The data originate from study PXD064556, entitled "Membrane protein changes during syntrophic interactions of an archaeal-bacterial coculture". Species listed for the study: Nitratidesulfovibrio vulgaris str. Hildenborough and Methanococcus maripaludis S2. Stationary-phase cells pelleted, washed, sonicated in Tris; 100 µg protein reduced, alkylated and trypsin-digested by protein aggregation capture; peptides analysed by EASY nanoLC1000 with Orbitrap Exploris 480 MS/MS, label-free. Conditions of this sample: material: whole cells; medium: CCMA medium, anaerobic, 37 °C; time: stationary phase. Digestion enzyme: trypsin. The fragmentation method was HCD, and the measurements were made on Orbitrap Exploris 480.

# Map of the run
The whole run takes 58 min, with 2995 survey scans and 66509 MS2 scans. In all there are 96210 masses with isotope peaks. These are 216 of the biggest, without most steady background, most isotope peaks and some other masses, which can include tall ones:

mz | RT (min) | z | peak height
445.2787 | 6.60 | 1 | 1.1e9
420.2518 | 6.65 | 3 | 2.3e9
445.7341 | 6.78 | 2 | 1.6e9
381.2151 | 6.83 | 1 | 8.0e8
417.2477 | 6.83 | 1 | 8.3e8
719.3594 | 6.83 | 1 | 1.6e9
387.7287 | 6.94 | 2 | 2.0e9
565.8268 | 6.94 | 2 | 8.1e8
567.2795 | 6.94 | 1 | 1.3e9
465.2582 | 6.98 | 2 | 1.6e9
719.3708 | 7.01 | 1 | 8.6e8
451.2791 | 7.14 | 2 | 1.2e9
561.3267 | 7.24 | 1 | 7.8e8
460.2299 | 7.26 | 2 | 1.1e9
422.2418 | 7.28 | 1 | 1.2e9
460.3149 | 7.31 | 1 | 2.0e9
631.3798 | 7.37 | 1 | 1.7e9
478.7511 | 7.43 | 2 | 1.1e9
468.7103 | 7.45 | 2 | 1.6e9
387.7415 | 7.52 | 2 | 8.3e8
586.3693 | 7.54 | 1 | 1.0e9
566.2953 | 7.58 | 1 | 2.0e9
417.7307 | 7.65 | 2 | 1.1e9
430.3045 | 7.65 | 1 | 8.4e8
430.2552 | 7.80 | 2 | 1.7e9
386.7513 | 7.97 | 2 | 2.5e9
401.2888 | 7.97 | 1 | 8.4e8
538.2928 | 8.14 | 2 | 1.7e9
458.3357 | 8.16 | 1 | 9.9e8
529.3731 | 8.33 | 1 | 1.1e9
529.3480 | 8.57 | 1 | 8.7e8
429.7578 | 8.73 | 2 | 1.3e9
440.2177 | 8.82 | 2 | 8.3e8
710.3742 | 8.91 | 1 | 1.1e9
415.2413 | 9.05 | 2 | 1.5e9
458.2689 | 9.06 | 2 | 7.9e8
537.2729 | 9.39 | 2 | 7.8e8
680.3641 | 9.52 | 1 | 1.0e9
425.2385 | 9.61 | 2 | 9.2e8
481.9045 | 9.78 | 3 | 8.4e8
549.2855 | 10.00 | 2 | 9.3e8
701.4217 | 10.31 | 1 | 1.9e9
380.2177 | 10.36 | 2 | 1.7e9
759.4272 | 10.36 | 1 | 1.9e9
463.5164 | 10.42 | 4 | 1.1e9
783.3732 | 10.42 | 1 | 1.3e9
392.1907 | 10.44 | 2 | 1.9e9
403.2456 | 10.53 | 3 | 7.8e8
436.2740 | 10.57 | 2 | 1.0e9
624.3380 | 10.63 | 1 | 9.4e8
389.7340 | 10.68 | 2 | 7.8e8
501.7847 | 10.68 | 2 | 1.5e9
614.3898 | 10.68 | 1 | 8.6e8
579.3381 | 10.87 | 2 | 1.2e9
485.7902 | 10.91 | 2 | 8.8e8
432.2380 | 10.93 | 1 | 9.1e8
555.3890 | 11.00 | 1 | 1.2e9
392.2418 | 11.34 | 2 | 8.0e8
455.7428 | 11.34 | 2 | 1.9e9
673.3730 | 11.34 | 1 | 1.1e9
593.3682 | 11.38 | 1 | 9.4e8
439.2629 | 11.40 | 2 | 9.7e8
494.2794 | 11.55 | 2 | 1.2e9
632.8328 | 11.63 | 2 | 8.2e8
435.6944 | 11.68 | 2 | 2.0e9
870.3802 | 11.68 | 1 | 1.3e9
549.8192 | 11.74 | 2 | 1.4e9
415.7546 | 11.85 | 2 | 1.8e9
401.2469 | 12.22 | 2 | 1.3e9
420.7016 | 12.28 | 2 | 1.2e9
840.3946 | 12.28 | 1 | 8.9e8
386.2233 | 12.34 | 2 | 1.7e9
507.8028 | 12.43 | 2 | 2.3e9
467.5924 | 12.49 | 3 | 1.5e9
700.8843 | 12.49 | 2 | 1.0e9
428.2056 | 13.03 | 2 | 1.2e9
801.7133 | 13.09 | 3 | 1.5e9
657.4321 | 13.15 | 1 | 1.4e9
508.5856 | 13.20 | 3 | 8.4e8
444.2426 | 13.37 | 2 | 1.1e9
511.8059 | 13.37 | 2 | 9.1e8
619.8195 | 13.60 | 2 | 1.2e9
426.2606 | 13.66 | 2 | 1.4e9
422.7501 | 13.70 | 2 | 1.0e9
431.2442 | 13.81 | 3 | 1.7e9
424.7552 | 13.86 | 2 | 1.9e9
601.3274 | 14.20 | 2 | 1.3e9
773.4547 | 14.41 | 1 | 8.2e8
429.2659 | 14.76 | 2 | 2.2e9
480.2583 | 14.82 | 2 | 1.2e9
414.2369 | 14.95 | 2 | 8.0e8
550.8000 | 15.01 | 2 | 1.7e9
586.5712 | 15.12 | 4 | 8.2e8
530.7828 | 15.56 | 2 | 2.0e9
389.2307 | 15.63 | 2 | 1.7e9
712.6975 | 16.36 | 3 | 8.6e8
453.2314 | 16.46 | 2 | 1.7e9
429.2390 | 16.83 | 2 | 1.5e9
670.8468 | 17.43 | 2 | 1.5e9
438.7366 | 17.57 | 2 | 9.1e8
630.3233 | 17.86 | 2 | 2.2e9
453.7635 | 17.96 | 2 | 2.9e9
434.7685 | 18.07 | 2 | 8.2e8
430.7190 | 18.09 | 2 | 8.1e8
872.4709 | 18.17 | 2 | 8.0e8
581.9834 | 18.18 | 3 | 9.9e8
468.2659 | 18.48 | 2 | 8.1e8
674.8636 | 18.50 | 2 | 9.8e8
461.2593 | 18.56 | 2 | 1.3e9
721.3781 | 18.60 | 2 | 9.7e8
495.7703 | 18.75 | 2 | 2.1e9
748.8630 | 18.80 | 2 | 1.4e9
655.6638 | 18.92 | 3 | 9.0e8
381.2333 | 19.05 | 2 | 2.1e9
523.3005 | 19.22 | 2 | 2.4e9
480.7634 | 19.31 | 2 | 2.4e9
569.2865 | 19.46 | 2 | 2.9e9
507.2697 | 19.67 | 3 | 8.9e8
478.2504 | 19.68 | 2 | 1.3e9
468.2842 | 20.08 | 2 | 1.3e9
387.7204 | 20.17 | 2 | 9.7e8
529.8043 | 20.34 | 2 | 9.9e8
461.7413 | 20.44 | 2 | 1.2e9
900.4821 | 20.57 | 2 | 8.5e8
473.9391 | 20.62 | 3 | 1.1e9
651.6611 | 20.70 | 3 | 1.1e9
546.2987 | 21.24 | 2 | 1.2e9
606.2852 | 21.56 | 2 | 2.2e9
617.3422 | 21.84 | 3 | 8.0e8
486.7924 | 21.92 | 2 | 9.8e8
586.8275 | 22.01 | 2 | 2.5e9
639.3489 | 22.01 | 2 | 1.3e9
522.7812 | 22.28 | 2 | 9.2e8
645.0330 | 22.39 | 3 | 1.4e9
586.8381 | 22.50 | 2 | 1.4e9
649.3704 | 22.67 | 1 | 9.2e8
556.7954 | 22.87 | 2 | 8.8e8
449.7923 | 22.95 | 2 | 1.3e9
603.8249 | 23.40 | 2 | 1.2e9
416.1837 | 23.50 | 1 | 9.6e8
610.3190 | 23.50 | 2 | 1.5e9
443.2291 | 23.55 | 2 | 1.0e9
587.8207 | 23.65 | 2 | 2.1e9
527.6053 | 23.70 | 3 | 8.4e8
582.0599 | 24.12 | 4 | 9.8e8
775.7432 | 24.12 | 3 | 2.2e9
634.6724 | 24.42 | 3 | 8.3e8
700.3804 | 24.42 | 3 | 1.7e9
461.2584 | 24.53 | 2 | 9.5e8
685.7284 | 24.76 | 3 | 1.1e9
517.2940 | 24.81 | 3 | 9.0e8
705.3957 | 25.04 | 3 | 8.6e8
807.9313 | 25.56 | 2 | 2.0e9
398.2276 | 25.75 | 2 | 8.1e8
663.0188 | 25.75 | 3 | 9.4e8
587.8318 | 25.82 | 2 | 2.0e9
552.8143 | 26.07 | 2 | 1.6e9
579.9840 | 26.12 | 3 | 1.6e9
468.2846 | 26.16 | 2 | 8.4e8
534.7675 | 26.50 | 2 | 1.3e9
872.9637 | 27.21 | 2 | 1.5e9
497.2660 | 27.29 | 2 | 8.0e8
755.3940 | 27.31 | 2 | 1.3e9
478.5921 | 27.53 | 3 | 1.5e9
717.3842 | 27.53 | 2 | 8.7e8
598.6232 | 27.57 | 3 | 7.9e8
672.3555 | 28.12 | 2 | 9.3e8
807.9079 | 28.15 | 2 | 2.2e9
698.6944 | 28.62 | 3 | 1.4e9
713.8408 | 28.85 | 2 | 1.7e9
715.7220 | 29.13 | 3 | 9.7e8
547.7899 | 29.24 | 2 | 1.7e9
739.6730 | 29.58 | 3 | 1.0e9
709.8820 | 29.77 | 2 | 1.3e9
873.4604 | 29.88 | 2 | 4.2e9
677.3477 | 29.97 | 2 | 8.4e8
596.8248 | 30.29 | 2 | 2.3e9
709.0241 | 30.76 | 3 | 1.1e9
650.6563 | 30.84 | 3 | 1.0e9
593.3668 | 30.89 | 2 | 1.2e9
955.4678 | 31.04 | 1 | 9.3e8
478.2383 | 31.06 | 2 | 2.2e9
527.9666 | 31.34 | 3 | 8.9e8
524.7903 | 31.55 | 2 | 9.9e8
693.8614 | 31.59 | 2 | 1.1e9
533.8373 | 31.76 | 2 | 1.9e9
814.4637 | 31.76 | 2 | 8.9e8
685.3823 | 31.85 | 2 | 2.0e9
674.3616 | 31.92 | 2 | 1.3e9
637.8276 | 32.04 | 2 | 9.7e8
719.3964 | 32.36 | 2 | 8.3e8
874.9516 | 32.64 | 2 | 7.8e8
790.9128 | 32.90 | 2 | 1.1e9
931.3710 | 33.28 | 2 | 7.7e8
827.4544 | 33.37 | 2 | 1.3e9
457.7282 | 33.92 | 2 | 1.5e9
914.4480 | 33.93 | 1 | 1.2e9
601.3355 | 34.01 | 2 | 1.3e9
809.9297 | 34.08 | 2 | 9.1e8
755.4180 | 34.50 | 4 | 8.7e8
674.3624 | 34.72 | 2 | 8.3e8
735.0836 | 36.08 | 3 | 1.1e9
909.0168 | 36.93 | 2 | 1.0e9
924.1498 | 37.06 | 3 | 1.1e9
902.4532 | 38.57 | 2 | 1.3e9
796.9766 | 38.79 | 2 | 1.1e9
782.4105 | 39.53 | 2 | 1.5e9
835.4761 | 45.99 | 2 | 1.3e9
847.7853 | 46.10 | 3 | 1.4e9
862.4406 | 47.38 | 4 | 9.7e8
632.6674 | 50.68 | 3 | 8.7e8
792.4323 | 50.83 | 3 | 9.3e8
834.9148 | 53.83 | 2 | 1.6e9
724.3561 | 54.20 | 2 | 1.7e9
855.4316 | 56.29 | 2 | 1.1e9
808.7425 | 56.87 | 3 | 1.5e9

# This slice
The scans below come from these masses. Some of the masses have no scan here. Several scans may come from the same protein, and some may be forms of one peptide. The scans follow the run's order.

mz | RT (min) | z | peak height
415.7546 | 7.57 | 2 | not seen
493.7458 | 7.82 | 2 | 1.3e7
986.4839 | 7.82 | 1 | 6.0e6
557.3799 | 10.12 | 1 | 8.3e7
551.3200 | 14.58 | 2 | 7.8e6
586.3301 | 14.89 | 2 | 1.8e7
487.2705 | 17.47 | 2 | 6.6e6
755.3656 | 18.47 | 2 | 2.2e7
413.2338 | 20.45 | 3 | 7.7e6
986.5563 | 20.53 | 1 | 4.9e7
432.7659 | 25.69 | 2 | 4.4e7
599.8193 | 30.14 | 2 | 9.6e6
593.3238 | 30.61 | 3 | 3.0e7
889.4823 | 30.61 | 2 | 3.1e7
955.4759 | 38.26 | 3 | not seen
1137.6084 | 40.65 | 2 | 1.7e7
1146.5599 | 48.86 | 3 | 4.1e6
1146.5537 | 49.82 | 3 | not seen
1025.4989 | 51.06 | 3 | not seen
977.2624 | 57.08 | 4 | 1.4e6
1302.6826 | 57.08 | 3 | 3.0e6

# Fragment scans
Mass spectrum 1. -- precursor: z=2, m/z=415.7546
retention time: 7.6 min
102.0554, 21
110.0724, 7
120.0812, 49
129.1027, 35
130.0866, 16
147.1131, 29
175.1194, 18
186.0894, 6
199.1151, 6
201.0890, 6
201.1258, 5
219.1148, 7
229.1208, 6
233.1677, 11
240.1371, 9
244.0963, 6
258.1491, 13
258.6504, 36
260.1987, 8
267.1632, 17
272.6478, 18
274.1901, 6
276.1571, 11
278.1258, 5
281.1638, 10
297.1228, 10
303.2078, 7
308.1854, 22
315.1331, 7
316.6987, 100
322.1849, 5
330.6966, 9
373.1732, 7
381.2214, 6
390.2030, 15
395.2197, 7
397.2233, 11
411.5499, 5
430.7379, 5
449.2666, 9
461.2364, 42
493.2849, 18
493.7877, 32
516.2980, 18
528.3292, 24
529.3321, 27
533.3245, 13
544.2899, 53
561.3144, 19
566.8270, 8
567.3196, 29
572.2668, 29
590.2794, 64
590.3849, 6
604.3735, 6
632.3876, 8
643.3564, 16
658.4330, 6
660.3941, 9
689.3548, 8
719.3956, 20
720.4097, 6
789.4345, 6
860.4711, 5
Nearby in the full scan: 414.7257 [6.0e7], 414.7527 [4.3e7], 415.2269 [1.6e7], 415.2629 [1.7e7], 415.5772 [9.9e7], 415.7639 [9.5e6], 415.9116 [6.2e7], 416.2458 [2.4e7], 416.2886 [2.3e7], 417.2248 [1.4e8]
Top hit: no peptide assigned

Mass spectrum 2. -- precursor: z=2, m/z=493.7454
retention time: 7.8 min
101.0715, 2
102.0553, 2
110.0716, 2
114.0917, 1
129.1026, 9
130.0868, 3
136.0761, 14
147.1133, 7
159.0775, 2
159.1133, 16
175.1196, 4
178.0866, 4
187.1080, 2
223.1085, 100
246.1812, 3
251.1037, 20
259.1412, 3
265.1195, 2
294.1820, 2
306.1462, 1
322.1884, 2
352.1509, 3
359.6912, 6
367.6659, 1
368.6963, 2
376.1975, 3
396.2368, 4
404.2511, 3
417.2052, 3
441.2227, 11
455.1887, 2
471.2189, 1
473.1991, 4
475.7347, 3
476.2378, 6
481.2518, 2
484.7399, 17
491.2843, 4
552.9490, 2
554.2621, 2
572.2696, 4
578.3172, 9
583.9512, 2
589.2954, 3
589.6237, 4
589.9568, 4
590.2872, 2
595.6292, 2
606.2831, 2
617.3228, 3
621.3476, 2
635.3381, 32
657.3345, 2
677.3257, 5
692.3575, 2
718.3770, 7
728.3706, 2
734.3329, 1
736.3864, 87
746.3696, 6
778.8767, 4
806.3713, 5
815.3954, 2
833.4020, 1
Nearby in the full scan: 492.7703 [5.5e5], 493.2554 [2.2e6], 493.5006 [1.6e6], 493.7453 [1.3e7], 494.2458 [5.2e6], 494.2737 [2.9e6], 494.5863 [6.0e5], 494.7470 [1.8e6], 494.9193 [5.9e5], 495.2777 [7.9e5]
Top hit: SYTGSSGTVK (firm)
Fragment ions: 129.1026 (y1-H2O); 130.0868 (y1-NH3); 136.0761 (imm(Y)); 147.1133 (y1); 159.0775 (TG internal); 223.1085 (a2); 246.1812 (y2); 251.1037 (b2); 265.1195 (YT internal); 352.1509 (b3); 359.6912 (y8-H2O^2); 368.6963 (y8^2); 404.2511 (y4); 441.2227 (y9-H2O^2); 484.7399 (p-H2O^2); 491.2843 (y5); 578.3172 (y6); 617.3228 (y7-H2O); 635.3381 (y7); 718.3770 (y8-H2O); 736.3864 (y8)
Likely co-fragmented peptide: SVQVHDRDVKEAETNSR/4 at m/z 493.25, with 175.1196 (y1); 187.1080 (b2); 376.1975 (y3); 606.2831 (y5); 677.3257 (y6); 806.3713 (y7)

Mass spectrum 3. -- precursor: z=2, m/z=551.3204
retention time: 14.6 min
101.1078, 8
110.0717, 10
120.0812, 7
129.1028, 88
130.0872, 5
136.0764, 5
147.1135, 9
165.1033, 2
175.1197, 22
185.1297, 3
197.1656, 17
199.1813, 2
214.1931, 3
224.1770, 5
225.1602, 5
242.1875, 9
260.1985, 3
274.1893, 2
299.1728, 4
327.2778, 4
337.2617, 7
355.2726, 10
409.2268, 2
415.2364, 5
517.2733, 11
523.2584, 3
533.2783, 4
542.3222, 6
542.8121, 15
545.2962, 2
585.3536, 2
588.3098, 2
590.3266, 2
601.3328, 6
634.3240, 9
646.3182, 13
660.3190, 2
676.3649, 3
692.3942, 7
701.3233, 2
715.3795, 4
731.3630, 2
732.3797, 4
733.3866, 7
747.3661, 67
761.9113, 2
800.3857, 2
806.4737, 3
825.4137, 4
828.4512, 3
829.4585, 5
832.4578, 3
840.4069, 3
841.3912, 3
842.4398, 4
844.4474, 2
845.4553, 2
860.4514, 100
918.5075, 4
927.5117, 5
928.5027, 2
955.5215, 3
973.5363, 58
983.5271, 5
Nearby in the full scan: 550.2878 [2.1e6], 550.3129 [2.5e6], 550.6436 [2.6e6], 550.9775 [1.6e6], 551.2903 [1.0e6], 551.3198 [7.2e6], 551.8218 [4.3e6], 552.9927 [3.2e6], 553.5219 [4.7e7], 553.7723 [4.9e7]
Top hit: KLITENLDR (firm)
Fragment ions: 101.1078 (a1); 175.1197 (y1); 214.1931 (a2); 224.1770 (b2-H2O); 225.1602 (b2-NH3); 242.1875 (b2); 327.2778 (a3); 337.2617 (b3-H2O); 355.2726 (b3); 517.2733 (y4); 646.3182 (y5); 747.3661 (y6); 842.4398 (y7-H2O); 860.4514 (y7); 927.5117 (b8); 955.5215 (y8-H2O); 973.5363 (y8)

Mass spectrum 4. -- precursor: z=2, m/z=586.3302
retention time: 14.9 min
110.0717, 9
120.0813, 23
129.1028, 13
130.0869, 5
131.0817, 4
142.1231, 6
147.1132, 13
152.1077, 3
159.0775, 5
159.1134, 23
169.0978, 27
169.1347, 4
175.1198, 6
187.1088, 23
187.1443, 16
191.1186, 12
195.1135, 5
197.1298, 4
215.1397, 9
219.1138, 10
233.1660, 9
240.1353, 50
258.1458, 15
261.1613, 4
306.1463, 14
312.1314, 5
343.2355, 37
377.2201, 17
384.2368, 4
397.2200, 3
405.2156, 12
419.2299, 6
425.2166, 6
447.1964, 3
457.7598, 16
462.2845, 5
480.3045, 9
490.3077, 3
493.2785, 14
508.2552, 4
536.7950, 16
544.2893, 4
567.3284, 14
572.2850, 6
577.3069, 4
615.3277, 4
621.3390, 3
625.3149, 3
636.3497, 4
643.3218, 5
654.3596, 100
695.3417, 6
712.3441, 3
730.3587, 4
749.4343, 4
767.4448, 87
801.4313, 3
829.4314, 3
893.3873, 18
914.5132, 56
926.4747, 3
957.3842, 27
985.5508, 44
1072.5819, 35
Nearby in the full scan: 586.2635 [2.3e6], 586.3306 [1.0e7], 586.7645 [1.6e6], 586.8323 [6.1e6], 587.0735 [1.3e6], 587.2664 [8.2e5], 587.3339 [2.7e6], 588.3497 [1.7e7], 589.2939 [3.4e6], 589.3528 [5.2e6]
Top hit: VSAFISSHPVK (firm)
Fragment ions: 110.0717 (imm(H)); 120.0813 (imm(F)); 129.1028 (y1-H2O); 130.0869 (y1-NH3); 131.0817 (SA-CO internal); 147.1132 (y1); 159.0775 (SA internal); 159.1134 (a2); 169.0978 (b2-H2O); 169.1347 (PV-CO internal); 187.1088 (b2); 191.1186 (AF-CO internal); 197.1298 (PV internal); 219.1138 (AF internal); 233.1660 (FI-CO internal); 240.1353 (b3-H2O); 258.1458 (b3); 261.1613 (FI internal); 306.1463 (SAF internal); 312.1314 (SSH internal); 343.2355 (y3); 377.2201 (a4); 405.2156 (b4); 419.2299 (SAFI internal); 425.2166 (ISSH internal); 457.7598 (y8^2); 462.2845 (y4-H2O); 493.2785 (y9^2); 536.7950 (y10^2); 567.3284 (y5); 636.3497 (y6-H2O); 654.3596 (y6); 749.4343 (y7-H2O); 767.4448 (y7); 801.4313 (a8); 829.4314 (b8); 914.5132 (y8); 926.4747 (b9); 985.5508 (y9); 1072.5819 (y10)

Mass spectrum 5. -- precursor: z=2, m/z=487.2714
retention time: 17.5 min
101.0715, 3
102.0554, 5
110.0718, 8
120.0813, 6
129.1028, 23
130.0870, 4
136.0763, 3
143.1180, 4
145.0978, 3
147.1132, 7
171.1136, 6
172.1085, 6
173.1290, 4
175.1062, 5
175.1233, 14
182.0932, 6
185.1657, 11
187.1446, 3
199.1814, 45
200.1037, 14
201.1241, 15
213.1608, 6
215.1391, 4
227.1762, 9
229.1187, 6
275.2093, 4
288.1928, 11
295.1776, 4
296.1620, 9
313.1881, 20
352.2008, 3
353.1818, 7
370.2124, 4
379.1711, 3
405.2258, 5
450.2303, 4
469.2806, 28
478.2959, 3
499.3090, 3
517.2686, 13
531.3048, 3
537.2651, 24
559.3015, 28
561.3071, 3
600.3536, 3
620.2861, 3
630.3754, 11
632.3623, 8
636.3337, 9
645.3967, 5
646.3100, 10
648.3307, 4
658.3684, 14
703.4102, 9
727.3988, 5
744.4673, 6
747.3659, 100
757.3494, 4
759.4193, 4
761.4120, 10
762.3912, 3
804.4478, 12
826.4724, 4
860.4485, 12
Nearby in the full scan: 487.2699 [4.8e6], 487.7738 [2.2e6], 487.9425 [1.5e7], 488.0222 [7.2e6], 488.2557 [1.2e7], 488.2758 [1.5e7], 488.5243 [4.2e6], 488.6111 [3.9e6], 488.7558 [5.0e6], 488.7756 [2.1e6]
Compared with scan 3, the neutral mass is about 128.10 Da lighter. The peaks in common include that scan's y4, y5, y6 and y7. Moved by the same mass: scan 3's b3 to 227.1762 (b2 here).
Top hit: LITENLDR (fair)
Fragment ions: 102.0554 (imm(E)); 199.1814 (a2); 227.1762 (b2); 517.2686 (y4); 646.3100 (y5); 747.3659 (y6); 860.4485 (y7)
Likely co-fragmented peptide: TRFPGVTADELKK/3 at m/z 487.94, with 147.1132 (y1); 275.2093 (y2); 405.2258 (b3); 559.3015 (b5); 632.3623 (y5); 658.3684 (b6); 759.4193 (b7); 804.4478 (y7)

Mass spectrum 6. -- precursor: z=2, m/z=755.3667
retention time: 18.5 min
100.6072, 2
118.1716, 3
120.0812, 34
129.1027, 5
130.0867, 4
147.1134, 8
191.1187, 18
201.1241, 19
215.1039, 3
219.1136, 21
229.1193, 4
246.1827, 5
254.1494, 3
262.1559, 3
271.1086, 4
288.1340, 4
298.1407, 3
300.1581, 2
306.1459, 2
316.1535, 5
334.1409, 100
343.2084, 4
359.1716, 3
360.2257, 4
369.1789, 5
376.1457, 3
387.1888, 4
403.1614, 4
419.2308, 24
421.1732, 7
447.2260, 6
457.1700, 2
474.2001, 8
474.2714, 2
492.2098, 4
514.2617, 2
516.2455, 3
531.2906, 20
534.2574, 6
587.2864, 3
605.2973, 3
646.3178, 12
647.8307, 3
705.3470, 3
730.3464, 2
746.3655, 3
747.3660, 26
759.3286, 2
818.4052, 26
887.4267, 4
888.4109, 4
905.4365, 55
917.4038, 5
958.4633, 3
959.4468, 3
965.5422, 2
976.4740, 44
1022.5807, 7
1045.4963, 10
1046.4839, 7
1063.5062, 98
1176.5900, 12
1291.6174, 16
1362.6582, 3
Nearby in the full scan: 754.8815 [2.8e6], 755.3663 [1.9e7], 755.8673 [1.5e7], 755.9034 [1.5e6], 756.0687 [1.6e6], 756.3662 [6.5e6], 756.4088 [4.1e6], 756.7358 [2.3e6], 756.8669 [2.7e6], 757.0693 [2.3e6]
Top hit: FADISASATDGNNVK (firm)
Fragment ions: 120.0812 (imm(F)); 129.1027 (y1-H2O); 130.0867 (y1-NH3); 147.1134 (y1); 191.1187 (a2); 201.1241 (IS internal); 219.1136 (b2); 229.1193 (DI internal); 246.1827 (y2); 298.1407 (DIS-H2O internal); 300.1581 (ADI internal); 306.1459 (a3); 316.1535 (DIS internal); 334.1409 (b3); 360.2257 (y3); 387.1888 (ADIS internal); 419.2308 (a4); 447.2260 (b4); 474.2714 (y4); 514.2617 (y5-NH3); 516.2455 (b5-H2O); 531.2906 (y5); 534.2574 (b5); 587.2864 (b6-H2O); 605.2973 (b6); 646.3178 (y6); 730.3464 (y7-NH3); 746.3655 (p-H2O^2); 747.3660 (y7); 818.4052 (y8); 887.4267 (y9-H2O); 888.4109 (y9-NH3); 905.4365 (y9); 958.4633 (y10-H2O); 959.4468 (y10-NH3); 976.4740 (y10); 1045.4963 (y11-H2O); 1046.4839 (y11-NH3); 1063.5062 (y11); 1176.5900 (y12); 1291.6174 (y13); 1362.6582 (y14)

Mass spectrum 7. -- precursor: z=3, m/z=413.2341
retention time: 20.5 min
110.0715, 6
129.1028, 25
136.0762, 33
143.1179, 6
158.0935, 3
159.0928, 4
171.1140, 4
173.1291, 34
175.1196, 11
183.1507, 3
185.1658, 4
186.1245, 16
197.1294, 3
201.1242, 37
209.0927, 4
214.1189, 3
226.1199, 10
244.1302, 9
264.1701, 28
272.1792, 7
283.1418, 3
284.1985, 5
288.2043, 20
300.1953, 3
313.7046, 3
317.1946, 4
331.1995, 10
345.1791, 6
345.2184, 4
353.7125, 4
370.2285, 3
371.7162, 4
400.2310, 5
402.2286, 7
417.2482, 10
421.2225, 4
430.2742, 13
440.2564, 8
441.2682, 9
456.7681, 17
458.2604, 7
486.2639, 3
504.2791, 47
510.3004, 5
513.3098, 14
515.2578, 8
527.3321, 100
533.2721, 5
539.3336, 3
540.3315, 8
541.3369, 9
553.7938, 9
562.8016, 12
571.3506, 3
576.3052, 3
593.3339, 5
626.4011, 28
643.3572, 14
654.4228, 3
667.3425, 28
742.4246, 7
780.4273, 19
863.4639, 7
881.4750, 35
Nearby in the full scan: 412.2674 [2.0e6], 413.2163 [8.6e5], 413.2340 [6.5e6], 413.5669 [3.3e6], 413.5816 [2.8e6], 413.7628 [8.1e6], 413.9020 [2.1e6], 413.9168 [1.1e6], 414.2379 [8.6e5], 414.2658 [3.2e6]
Top hit: IDKTLYSEIR (firm)
Fragment ions: 136.0762 (imm(Y)); 158.0935 (y1-NH3); 175.1196 (y1); 201.1242 (a2); 244.1302 (y4-NH3^2); 288.2043 (y2); 345.1791 (DKT internal); 417.2482 (y3); 440.2564 (b4-H2O); 458.2604 (b4); 486.2639 (y4-H2O); 504.2791 (y4); 553.7938 (y9-H2O^2); 562.8016 (y9^2); 571.3506 (b5); 667.3425 (y5); 780.4273 (y6); 863.4639 (y7-H2O); 881.4750 (y7)
Likely co-fragmented peptide: NVLGLVKDQPR/3 at m/z 413.58, with 214.1189 (b2); 400.2310 (y3); 515.2578 (y4); 643.3572 (y5); 742.4246 (y6)

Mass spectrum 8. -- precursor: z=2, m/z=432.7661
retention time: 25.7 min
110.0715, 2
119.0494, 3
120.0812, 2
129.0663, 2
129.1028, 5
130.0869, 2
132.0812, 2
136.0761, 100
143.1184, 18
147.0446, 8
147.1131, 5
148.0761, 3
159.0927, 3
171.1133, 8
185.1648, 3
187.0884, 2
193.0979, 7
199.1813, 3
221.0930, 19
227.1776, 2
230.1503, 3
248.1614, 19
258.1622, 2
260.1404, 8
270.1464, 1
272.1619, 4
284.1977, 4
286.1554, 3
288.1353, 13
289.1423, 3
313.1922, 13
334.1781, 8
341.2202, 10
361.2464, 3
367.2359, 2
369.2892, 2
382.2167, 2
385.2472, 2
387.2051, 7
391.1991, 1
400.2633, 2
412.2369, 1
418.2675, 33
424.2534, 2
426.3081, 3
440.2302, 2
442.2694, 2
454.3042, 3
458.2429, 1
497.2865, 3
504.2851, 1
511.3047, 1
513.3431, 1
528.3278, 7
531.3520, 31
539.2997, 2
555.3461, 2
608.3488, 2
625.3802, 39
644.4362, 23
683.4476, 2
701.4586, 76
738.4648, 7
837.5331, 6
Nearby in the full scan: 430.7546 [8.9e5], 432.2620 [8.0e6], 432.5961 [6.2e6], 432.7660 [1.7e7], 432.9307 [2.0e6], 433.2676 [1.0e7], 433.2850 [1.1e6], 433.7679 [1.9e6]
Top hit: YGLIGITK (fair) or YGLLGITK (speculative)
Fragment ions (best match): 129.1028 (y1-H2O); 130.0869 (y1-NH3); 136.0761 (imm(Y)); 143.1184 (GL-CO internal); 147.1131 (y1); 171.1133 (GL internal); 193.0979 (a2); 199.1813 (LI-CO internal); 221.0930 (b2); 227.1776 (LI internal); 230.1503 (y2-H2O); 248.1614 (y2); 272.1619 (GIT internal); 284.1977 (GLI internal); 334.1781 (b3); 341.2202 (GLIG internal); 361.2464 (y3); 385.2472 (IGIT internal); 418.2675 (y4); 424.2534 (p-NH3^2); 504.2851 (b5); 513.3431 (y5-H2O); 531.3520 (y5); 644.4362 (y6); 683.4476 (y7-H2O); 701.4586 (y7)

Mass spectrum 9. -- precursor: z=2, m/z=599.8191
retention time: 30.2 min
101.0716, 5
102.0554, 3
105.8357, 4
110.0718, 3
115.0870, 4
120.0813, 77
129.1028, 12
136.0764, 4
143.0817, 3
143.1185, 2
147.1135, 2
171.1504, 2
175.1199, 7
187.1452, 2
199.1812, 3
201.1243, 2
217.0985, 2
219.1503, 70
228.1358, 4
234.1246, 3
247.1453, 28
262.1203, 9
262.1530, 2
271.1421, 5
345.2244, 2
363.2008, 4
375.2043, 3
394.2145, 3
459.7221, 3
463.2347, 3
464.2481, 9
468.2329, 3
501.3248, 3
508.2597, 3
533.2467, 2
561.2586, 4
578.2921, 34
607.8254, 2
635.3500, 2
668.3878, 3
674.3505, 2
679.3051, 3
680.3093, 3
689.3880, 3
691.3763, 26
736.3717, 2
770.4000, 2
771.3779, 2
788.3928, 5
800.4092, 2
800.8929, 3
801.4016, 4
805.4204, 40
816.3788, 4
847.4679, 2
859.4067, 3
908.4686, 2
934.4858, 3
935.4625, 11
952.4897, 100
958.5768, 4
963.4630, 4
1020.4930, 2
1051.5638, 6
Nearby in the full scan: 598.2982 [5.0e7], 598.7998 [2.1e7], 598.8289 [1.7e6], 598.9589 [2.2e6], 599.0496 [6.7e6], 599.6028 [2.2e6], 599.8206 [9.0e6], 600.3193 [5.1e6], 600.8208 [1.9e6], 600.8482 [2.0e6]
Top hit: FVFNLNTTSR (firm)
Fragment ions: 120.0813 (imm(F)); 175.1199 (y1); 219.1503 (a2); 228.1358 (NL internal); 234.1246 (FN-CO internal); 247.1453 (b2); 262.1203 (FN internal); 262.1530 (y2); 363.2008 (y3); 375.2043 (FNL internal); 394.2145 (b3); 464.2481 (y4); 468.2329 (y8-NH3^2); 508.2597 (b4); 578.2921 (y5); 674.3505 (y6-NH3); 691.3763 (y6); 788.3928 (y7-NH3); 805.4204 (y7); 934.4858 (y8-H2O); 935.4625 (y8-NH3); 952.4897 (y8); 1051.5638 (y9)

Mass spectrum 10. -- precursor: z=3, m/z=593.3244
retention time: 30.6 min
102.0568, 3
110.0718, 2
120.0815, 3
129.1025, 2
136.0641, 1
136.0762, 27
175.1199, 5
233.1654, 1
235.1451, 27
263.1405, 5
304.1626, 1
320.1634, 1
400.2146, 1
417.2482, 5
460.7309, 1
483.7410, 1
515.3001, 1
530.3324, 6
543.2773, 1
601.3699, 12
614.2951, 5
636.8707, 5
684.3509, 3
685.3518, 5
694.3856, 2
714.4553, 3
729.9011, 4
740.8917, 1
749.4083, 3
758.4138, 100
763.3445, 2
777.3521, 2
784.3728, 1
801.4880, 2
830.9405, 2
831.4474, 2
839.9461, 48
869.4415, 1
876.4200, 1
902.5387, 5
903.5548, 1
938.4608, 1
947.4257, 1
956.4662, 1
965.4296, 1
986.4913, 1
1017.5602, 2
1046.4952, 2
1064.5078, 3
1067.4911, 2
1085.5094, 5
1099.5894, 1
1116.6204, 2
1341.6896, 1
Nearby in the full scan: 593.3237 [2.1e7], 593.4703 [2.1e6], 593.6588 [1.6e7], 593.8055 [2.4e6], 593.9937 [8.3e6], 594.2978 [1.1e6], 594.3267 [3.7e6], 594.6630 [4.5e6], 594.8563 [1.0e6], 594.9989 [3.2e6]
Top hit: VYGADRVDTSLALLER (firm)
Fragment ions: 102.0568 (imm(E)); 136.0762 (imm(Y)); 175.1199 (y1); 235.1451 (a2); 263.1405 (b2); 304.1626 (y2); 320.1634 (b3); 417.2482 (y3); 530.3324 (y4); 601.3699 (y5); 636.8707 (y11^2); 694.3856 (y12^2); 714.4553 (y6); 729.9011 (y13^2); 749.4083 (y14-H2O^2); 758.4138 (y14^2); 801.4880 (y7); 830.9405 (y15-H2O^2); 831.4474 (y15-H2O^2 isotope); 839.9461 (y15^2); 876.4200 (b8); 902.5387 (y8); 1017.5602 (y9); 1046.4952 (b10-H2O); 1064.5078 (b10)

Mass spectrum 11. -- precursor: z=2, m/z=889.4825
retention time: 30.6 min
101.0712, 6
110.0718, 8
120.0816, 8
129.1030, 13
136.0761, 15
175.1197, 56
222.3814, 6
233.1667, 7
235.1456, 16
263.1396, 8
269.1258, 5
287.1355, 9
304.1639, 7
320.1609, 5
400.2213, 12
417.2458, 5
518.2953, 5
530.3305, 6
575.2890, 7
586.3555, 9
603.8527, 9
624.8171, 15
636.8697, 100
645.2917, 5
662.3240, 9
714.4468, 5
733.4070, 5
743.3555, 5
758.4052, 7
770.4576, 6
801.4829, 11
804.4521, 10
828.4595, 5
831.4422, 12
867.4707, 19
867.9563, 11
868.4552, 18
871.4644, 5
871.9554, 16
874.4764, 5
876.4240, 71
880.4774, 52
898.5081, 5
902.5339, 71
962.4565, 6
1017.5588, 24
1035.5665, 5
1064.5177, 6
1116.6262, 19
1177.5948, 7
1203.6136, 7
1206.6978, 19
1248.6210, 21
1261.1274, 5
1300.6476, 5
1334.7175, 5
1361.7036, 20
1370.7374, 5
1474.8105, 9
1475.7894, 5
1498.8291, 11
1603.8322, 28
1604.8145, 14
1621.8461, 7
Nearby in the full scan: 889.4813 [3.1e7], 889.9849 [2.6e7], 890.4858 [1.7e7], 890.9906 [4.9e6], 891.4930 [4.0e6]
The same neutral mass as scan 10, in a different charge state and at about the same time. The peaks in common include that scan's y3, y4, y6, y7, y8, y9, y11^2 and y14^2.
Top hit: VYGADRVDTSLALLER (firm)
Fragment ions: 136.0761 (imm(Y)); 175.1197 (y1); 235.1456 (a2); 263.1396 (b2); 287.1355 (y2-NH3); 304.1639 (y2); 320.1609 (b3); 400.2213 (y3-NH3); 417.2458 (y3); 530.3305 (y4); 624.8171 (b12^2); 636.8697 (y11^2); 645.2917 (b6-NH3); 662.3240 (b6); 714.4468 (y6); 758.4052 (y14^2); 801.4829 (y7); 831.4422 (y15-NH3^2); 876.4240 (b8); 880.4774 (p-H2O^2); 902.5339 (y8); 1017.5588 (y9); 1064.5177 (b10); 1116.6262 (y10); 1177.5948 (b11); 1248.6210 (b12); 1361.7036 (b13); 1370.7374 (y12-NH3); 1474.8105 (b14); 1603.8322 (b15)

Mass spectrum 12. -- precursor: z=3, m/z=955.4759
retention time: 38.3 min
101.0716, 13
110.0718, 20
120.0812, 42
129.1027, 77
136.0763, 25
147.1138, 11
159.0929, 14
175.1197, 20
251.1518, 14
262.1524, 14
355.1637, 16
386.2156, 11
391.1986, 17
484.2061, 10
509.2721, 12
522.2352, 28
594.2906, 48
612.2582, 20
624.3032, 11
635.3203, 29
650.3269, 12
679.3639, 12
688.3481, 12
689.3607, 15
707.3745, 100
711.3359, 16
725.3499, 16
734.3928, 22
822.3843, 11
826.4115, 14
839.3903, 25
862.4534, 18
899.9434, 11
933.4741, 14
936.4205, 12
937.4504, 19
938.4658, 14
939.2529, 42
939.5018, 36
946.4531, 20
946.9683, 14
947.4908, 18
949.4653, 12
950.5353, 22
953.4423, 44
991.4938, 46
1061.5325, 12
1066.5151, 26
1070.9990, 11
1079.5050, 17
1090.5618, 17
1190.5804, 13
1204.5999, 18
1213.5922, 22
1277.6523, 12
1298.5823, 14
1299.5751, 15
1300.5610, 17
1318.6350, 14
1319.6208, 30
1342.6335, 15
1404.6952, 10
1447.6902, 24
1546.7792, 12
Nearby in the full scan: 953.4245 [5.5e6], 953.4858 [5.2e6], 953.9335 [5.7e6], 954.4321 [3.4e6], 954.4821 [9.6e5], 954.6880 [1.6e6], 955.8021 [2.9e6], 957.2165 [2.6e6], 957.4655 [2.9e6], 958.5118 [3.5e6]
Top hit: LHDVEIPEQEQVQDNVEQVLMESR (good)
Fragment ions: 101.0716 (imm(Q)); 110.0718 (imm(H)); 175.1197 (y1); 251.1518 (b2); 262.1524 (y2); 355.1637 (PEQ internal); 391.1986 (y3); 484.2061 (PEQE internal); 522.2352 (y4); 594.2906 (b5); 635.3203 (y5); 689.3607 (b6-H2O); 707.3745 (b6); 711.3359 (PEQEQV internal); 734.3928 (y6); 822.3843 (b14-NH3^2); 862.4534 (y7); 933.4741 (b8); 937.4504 (b16^2); 949.4653 (p-H2O^3); 991.4938 (y8); 1061.5325 (b9); 1070.9990 (y18-NH3^2); 1079.5050 (y18^2); 1090.5618 (y9); 1190.5804 (b10); 1204.5999 (y10); 1318.6350 (b11); 1319.6208 (y11); 1447.6902 (y12); 1546.7792 (y13)

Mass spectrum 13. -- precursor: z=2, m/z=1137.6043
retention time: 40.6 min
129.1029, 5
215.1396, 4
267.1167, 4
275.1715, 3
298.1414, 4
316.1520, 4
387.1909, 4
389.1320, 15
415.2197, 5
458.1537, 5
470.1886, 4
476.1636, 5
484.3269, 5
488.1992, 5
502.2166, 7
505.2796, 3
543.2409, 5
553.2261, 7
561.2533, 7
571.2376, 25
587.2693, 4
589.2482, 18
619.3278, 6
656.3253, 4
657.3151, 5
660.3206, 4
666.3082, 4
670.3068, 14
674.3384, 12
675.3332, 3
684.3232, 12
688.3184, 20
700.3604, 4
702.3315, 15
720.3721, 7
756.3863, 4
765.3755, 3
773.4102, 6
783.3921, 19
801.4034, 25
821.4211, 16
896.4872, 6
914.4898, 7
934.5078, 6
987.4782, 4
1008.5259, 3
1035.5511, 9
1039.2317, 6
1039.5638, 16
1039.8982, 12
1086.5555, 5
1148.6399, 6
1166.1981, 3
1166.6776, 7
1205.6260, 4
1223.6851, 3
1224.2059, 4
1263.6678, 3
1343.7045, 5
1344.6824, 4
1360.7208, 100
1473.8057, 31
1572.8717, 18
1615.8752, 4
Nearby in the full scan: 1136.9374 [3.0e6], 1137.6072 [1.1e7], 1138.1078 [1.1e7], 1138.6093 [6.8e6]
Top hit: ITGDDSIVLPDLTITTNMVQK (firm)
Fragment ions: 129.1029 (y1-H2O); 215.1396 (b2); 275.1715 (y2); 298.1414 (DSI-H2O internal); 316.1520 (DSI internal); 387.1909 (b4); 389.1320 (TGDD internal); 415.2197 (DSIV internal); 502.2166 (b5); 505.2796 (y4); 561.2533 (a6); 571.2376 (b6-H2O); 589.2482 (b6); 619.3278 (y5); 674.3384 (a7); 684.3232 (b7-H2O); 702.3315 (b7); 720.3721 (y6); 773.4102 (a8); 783.3921 (b8-H2O); 801.4034 (b8); 821.4211 (y7); 914.4898 (b9); 934.5078 (y8); 1035.5511 (y9); 1148.6399 (y10); 1263.6678 (y11); 1343.7045 (y12-NH3); 1360.7208 (y12); 1473.8057 (y13); 1572.8717 (y14)

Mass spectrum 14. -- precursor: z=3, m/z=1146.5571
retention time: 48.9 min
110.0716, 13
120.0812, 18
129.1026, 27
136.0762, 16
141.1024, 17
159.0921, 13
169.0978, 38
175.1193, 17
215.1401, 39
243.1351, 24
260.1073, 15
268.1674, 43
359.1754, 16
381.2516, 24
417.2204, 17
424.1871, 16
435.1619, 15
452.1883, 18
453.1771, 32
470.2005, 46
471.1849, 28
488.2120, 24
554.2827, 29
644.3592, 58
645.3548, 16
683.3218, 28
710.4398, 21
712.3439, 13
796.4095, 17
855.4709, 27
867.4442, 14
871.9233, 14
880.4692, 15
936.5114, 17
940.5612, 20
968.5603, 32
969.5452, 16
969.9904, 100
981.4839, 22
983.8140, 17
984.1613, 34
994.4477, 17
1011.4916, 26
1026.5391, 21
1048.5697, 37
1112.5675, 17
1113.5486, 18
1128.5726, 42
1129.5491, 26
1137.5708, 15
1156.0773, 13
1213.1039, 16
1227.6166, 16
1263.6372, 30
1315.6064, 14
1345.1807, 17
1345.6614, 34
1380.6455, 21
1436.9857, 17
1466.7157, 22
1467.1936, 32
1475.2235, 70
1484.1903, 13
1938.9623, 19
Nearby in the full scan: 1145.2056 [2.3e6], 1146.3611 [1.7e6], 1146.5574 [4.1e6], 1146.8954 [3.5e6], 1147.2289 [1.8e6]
Top hit: ASGNGTPYYTNSTALPVGLTEDVFNALEHQNR selected as M+1 (good)
Fragment ions: 110.0716 (imm(H)); 120.0812 (imm(F)); 136.0762 (imm(Y)); 175.1193 (y1); 215.1401 (LT internal); 243.1351 (LE internal); 381.2516 (ALPV internal); 417.2204 (y3); 424.1871 (PYY internal); 470.2005 (b6-H2O); 471.1849 (b6-NH3); 488.2120 (b6); 554.2827 (y4); 683.3218 (y5); 796.4095 (y6); 867.4442 (y7); 871.9233 (y15^2); 969.9904 (y17^2); 981.4839 (y8); 1026.5391 (y18^2); 1112.5675 (y20^2); 1128.5726 (y9); 1156.0773 (y21^2); 1213.1039 (y22^2); 1227.6166 (y10); 1263.6372 (y23^2); 1345.1807 (y24^2); 1466.7157 (y26-NH3^2); 1475.2235 (y26^2); 1938.9623 (y17)

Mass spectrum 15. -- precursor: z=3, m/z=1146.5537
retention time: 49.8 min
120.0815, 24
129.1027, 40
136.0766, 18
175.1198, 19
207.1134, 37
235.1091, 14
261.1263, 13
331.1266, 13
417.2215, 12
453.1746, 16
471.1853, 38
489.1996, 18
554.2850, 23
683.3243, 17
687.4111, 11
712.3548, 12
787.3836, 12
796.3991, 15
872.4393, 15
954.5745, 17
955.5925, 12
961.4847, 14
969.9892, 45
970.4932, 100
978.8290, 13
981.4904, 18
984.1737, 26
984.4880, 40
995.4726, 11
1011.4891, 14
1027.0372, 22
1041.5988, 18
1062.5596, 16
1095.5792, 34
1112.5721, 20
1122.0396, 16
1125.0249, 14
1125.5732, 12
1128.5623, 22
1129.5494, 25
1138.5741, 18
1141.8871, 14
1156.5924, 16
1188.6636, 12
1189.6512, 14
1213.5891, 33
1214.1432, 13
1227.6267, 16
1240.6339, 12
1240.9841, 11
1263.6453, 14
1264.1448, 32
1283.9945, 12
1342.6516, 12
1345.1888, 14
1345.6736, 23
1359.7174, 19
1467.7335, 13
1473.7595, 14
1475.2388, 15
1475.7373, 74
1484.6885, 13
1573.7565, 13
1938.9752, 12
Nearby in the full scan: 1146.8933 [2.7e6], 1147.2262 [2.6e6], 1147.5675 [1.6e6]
Top hit: ASGN[Deamidated]GTPYYTNSTALPVGLTEDVFNALEHQNR (good)
Fragment ions: 120.0815 (imm(F)); 136.0766 (imm(Y)); 175.1198 (y1); 331.1266 (b4); 417.2215 (y3); 471.1853 (b6-H2O); 489.1996 (b6); 554.2850 (y4); 683.3243 (y5); 796.3991 (y6); 961.4847 (y17-NH3^2); 969.9892 (y17^2); 970.4932 (y17^2 isotope); 981.4904 (y8); 1112.5721 (y20^2); 1128.5623 (y9); 1227.6267 (y10); 1263.6453 (y23^2); 1264.1448 (y23^2 isotope); 1342.6516 (y11); 1345.1888 (y24^2); 1475.2388 (y26^2); 1938.9752 (y17)

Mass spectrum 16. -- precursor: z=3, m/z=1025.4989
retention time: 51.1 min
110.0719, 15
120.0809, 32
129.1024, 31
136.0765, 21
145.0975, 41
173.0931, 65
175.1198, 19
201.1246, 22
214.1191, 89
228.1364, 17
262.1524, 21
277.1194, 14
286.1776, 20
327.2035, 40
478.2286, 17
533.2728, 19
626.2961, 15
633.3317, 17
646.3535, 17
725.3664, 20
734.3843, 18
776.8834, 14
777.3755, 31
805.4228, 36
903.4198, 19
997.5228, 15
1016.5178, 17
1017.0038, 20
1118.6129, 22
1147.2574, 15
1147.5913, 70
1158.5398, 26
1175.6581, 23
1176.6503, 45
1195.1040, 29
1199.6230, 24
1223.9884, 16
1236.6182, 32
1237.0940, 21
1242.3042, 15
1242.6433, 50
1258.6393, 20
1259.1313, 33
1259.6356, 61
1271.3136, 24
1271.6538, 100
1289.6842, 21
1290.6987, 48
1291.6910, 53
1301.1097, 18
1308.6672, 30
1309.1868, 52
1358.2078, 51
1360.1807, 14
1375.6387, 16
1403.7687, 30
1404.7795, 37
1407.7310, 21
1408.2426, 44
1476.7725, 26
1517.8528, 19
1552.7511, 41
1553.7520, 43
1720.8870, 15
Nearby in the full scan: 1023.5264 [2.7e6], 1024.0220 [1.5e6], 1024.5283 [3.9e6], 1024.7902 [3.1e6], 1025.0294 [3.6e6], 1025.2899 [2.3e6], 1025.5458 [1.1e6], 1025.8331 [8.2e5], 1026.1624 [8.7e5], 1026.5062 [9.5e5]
Top hit: unassigned
Several fragments fit a peptide of similar m/z: AVYGAALLNGPFAILVTDSR/2 at m/z 1024.57, with 175.1198 (y1); 262.1524 (y2); 478.2286 (y4); 533.2728 (b6); 646.3535 (b7); 1118.6129 (y10); 1289.6842 (y12)

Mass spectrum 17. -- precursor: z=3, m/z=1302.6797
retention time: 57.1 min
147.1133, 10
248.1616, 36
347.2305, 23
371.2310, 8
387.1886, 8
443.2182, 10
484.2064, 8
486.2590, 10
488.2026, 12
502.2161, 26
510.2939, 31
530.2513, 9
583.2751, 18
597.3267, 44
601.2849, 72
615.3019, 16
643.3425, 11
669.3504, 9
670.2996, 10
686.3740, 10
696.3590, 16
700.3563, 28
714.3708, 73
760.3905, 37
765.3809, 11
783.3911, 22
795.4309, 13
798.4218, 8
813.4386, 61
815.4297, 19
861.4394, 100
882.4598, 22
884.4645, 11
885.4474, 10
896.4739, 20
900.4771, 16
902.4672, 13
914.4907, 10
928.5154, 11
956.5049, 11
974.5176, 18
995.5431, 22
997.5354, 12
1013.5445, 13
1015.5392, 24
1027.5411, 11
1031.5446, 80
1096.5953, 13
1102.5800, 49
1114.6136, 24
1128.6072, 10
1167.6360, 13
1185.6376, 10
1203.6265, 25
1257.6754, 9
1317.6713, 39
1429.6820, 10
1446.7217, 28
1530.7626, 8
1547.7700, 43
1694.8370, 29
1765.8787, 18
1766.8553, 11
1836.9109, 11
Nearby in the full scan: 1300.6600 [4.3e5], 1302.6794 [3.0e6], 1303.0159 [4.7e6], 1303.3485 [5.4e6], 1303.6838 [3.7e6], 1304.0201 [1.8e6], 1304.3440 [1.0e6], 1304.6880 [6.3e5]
Top hit: VIDDSALVSLTASSIQNILEAAFTENTAGITYSYVTK (firm)
Fragment ions: 147.1133 (y1); 248.1616 (y2); 347.2305 (y3); 371.2310 (SALV internal); 387.1886 (DSAL internal); 443.2182 (b4); 510.2939 (y4); 530.2513 (b5); 583.2751 (b6-H2O); 597.3267 (y5); 601.2849 (b6); 686.3740 (a7); 696.3590 (b7-H2O); 714.3708 (b7); 760.3905 (y6); 765.3809 (y14-H2O^2); 795.4309 (b8-H2O); 813.4386 (b8); 861.4394 (y7); 882.4598 (b9-H2O); 900.4771 (b9); 956.5049 (y8-H2O); 974.5176 (y8); 995.5431 (b10-H2O); 1013.5445 (b10); 1031.5446 (y9); 1096.5953 (b11-H2O); 1102.5800 (y10); 1114.6136 (b11); 1167.6360 (b12-H2O); 1185.6376 (b12); 1203.6265 (y11); 1317.6713 (y12); 1429.6820 (y13-NH3); 1446.7217 (y13); 1547.7700 (y14); 1694.8370 (y15); 1765.8787 (y16); 1836.9109 (y17)

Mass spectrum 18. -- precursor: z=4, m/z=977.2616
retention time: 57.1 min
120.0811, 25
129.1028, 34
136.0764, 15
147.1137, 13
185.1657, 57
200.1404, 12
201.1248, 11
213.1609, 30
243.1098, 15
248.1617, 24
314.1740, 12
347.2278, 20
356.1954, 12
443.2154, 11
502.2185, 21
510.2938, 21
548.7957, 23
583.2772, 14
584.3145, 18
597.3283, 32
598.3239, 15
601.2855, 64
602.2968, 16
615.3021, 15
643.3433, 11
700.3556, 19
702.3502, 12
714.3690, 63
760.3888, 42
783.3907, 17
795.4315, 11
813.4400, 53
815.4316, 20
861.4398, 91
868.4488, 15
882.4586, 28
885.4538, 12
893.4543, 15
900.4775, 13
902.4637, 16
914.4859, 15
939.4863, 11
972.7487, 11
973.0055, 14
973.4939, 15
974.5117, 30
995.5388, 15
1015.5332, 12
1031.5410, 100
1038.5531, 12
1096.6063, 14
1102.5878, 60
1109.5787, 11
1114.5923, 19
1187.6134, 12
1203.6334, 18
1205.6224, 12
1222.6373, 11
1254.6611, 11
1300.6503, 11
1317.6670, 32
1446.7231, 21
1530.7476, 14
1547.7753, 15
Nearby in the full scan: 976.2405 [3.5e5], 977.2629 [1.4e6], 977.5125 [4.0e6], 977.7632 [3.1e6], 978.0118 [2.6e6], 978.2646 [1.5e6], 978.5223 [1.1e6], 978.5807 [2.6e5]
Same neutral mass as scan 17, in a different charge state and at about the same time. Shared peaks include that scan's y7, y8, y9, y10, y11, y12, y13 and y14.
Top hit: VIDDSALVSLTASSIQNILEAAFTENTAGITYSYVTK (firm)
Fragment ions: 120.0811 (imm(F)); 129.1028 (y1-H2O); 136.0764 (imm(Y)); 147.1137 (y1); 185.1657 (a2); 201.1248 (SL internal); 213.1609 (b2); 243.1098 (QN internal); 248.1617 (y2); 314.1740 (LEA internal); 347.2278 (y3); 356.1954 (IQN internal); 443.2154 (b4); 510.2938 (y4); 583.2772 (b6-H2O); 597.3283 (y5); 601.2855 (b6); 714.3690 (b7); 760.3888 (y6); 795.4315 (b8-H2O); 813.4400 (b8); 861.4398 (y7); 882.4586 (b9-H2O); 900.4775 (b9); 972.7487 (p-H2O^4); 973.0055 (p-NH3^4); 974.5117 (y8); 995.5388 (b10-H2O); 1031.5410 (y9); 1096.6063 (b11-H2O); 1102.5878 (y10); 1114.5923 (b11); 1203.6334 (y11); 1254.6611 (b13-H2O); 1300.6503 (y12-NH3); 1317.6670 (y12); 1446.7231 (y13); 1530.7476 (y14-NH3); 1547.7753 (y14)

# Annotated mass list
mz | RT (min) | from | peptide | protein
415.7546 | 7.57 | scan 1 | unknown | -
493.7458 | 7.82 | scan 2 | SYTGSSGTVK | Methanogen extracellular protein (TIGR04279 family) (Q6M0A2)
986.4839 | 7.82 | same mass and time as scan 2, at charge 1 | SYTGSSGTVK | Methanogen extracellular protein (TIGR04279 family) (Q6M0A2)
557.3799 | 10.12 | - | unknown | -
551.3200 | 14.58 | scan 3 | KLITENLDR | Anaerobic ribonucleoside-triphosphate reductase, putative (Q72FB5)
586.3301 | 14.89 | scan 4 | VSAFISSHPVK | Methanogen extracellular protein (TIGR04279 family) (Q6M0A2)
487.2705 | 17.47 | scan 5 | LITENLDR (uncertain) | Anaerobic ribonucleoside-triphosphate reductase, putative (Q72FB5), if the peptide is right
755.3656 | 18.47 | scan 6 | FADISASATDGNNVK | Methanogen extracellular protein (TIGR04279 family) (Q6M0A2)
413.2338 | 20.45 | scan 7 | IDKTLYSEIR | Anaerobic ribonucleoside-triphosphate reductase, putative (Q72FB5)
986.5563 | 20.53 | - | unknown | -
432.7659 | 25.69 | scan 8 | YGLIGITK (I or L uncertain) | Methanogen extracellular protein (TIGR04279 family) (Q6M0A2)
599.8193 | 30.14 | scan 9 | FVFNLNTTSR | Anaerobic ribonucleoside-triphosphate reductase, putative (Q72FB5)
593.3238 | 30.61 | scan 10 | VYGADRVDTSLALLER | Methanogen extracellular protein (TIGR04279 family) (Q6M0A2)
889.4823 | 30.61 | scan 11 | VYGADRVDTSLALLER | Methanogen extracellular protein (TIGR04279 family) (Q6M0A2)
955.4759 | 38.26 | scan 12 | LHDVEIPEQEQVQDNVEQVLMESR | Anaerobic ribonucleoside-triphosphate reductase, putative (Q72FB5)
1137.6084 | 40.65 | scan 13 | ITGDDSIVLPDLTITTNMVQK | Methanogen extracellular protein (TIGR04279 family) (Q6M0A2)
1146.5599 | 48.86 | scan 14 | ASGNGTPYYTNSTALPVGLTEDVFNALEHQNR selected as M+1 | Anaerobic ribonucleoside-triphosphate reductase, putative (Q72FB5)
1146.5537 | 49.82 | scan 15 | ASGN[Deamidated]GTPYYTNSTALPVGLTEDVFNALEHQNR | Anaerobic ribonucleoside-triphosphate reductase, putative (Q72FB5)
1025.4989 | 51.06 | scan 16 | unknown | -
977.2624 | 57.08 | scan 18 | VIDDSALVSLTASSIQNILEAAFTENTAGITYSYVTK | Methanogen extracellular protein (TIGR04279 family) (Q6M0A2)
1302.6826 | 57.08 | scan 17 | VIDDSALVSLTASSIQNILEAAFTENTAGITYSYVTK | Methanogen extracellular protein (TIGR04279 family) (Q6M0A2)

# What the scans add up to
- Scans 2, 4, 6, 8, 10, 11, 13, 17 and 18: 7 peptides of Methanogen extracellular protein (TIGR04279 family) (MMP0369, Q6M0A2, Methanococcus maripaludis). These scans cover residues 100-115, 159-169, 332-377, 537-544 and 576-612 of its 654 residues.
- Scans 3, 7, 9, 12, 14 and 15: 5 peptides of Anaerobic ribonucleoside-triphosphate reductase, putative (DVU_0299, Q72FB5, Nitratidesulfovibrio vulgaris). These scans cover residues 50-73, 251-260, 443-451 and 537-578 of its 681 residues. Scan 5 may belong here too.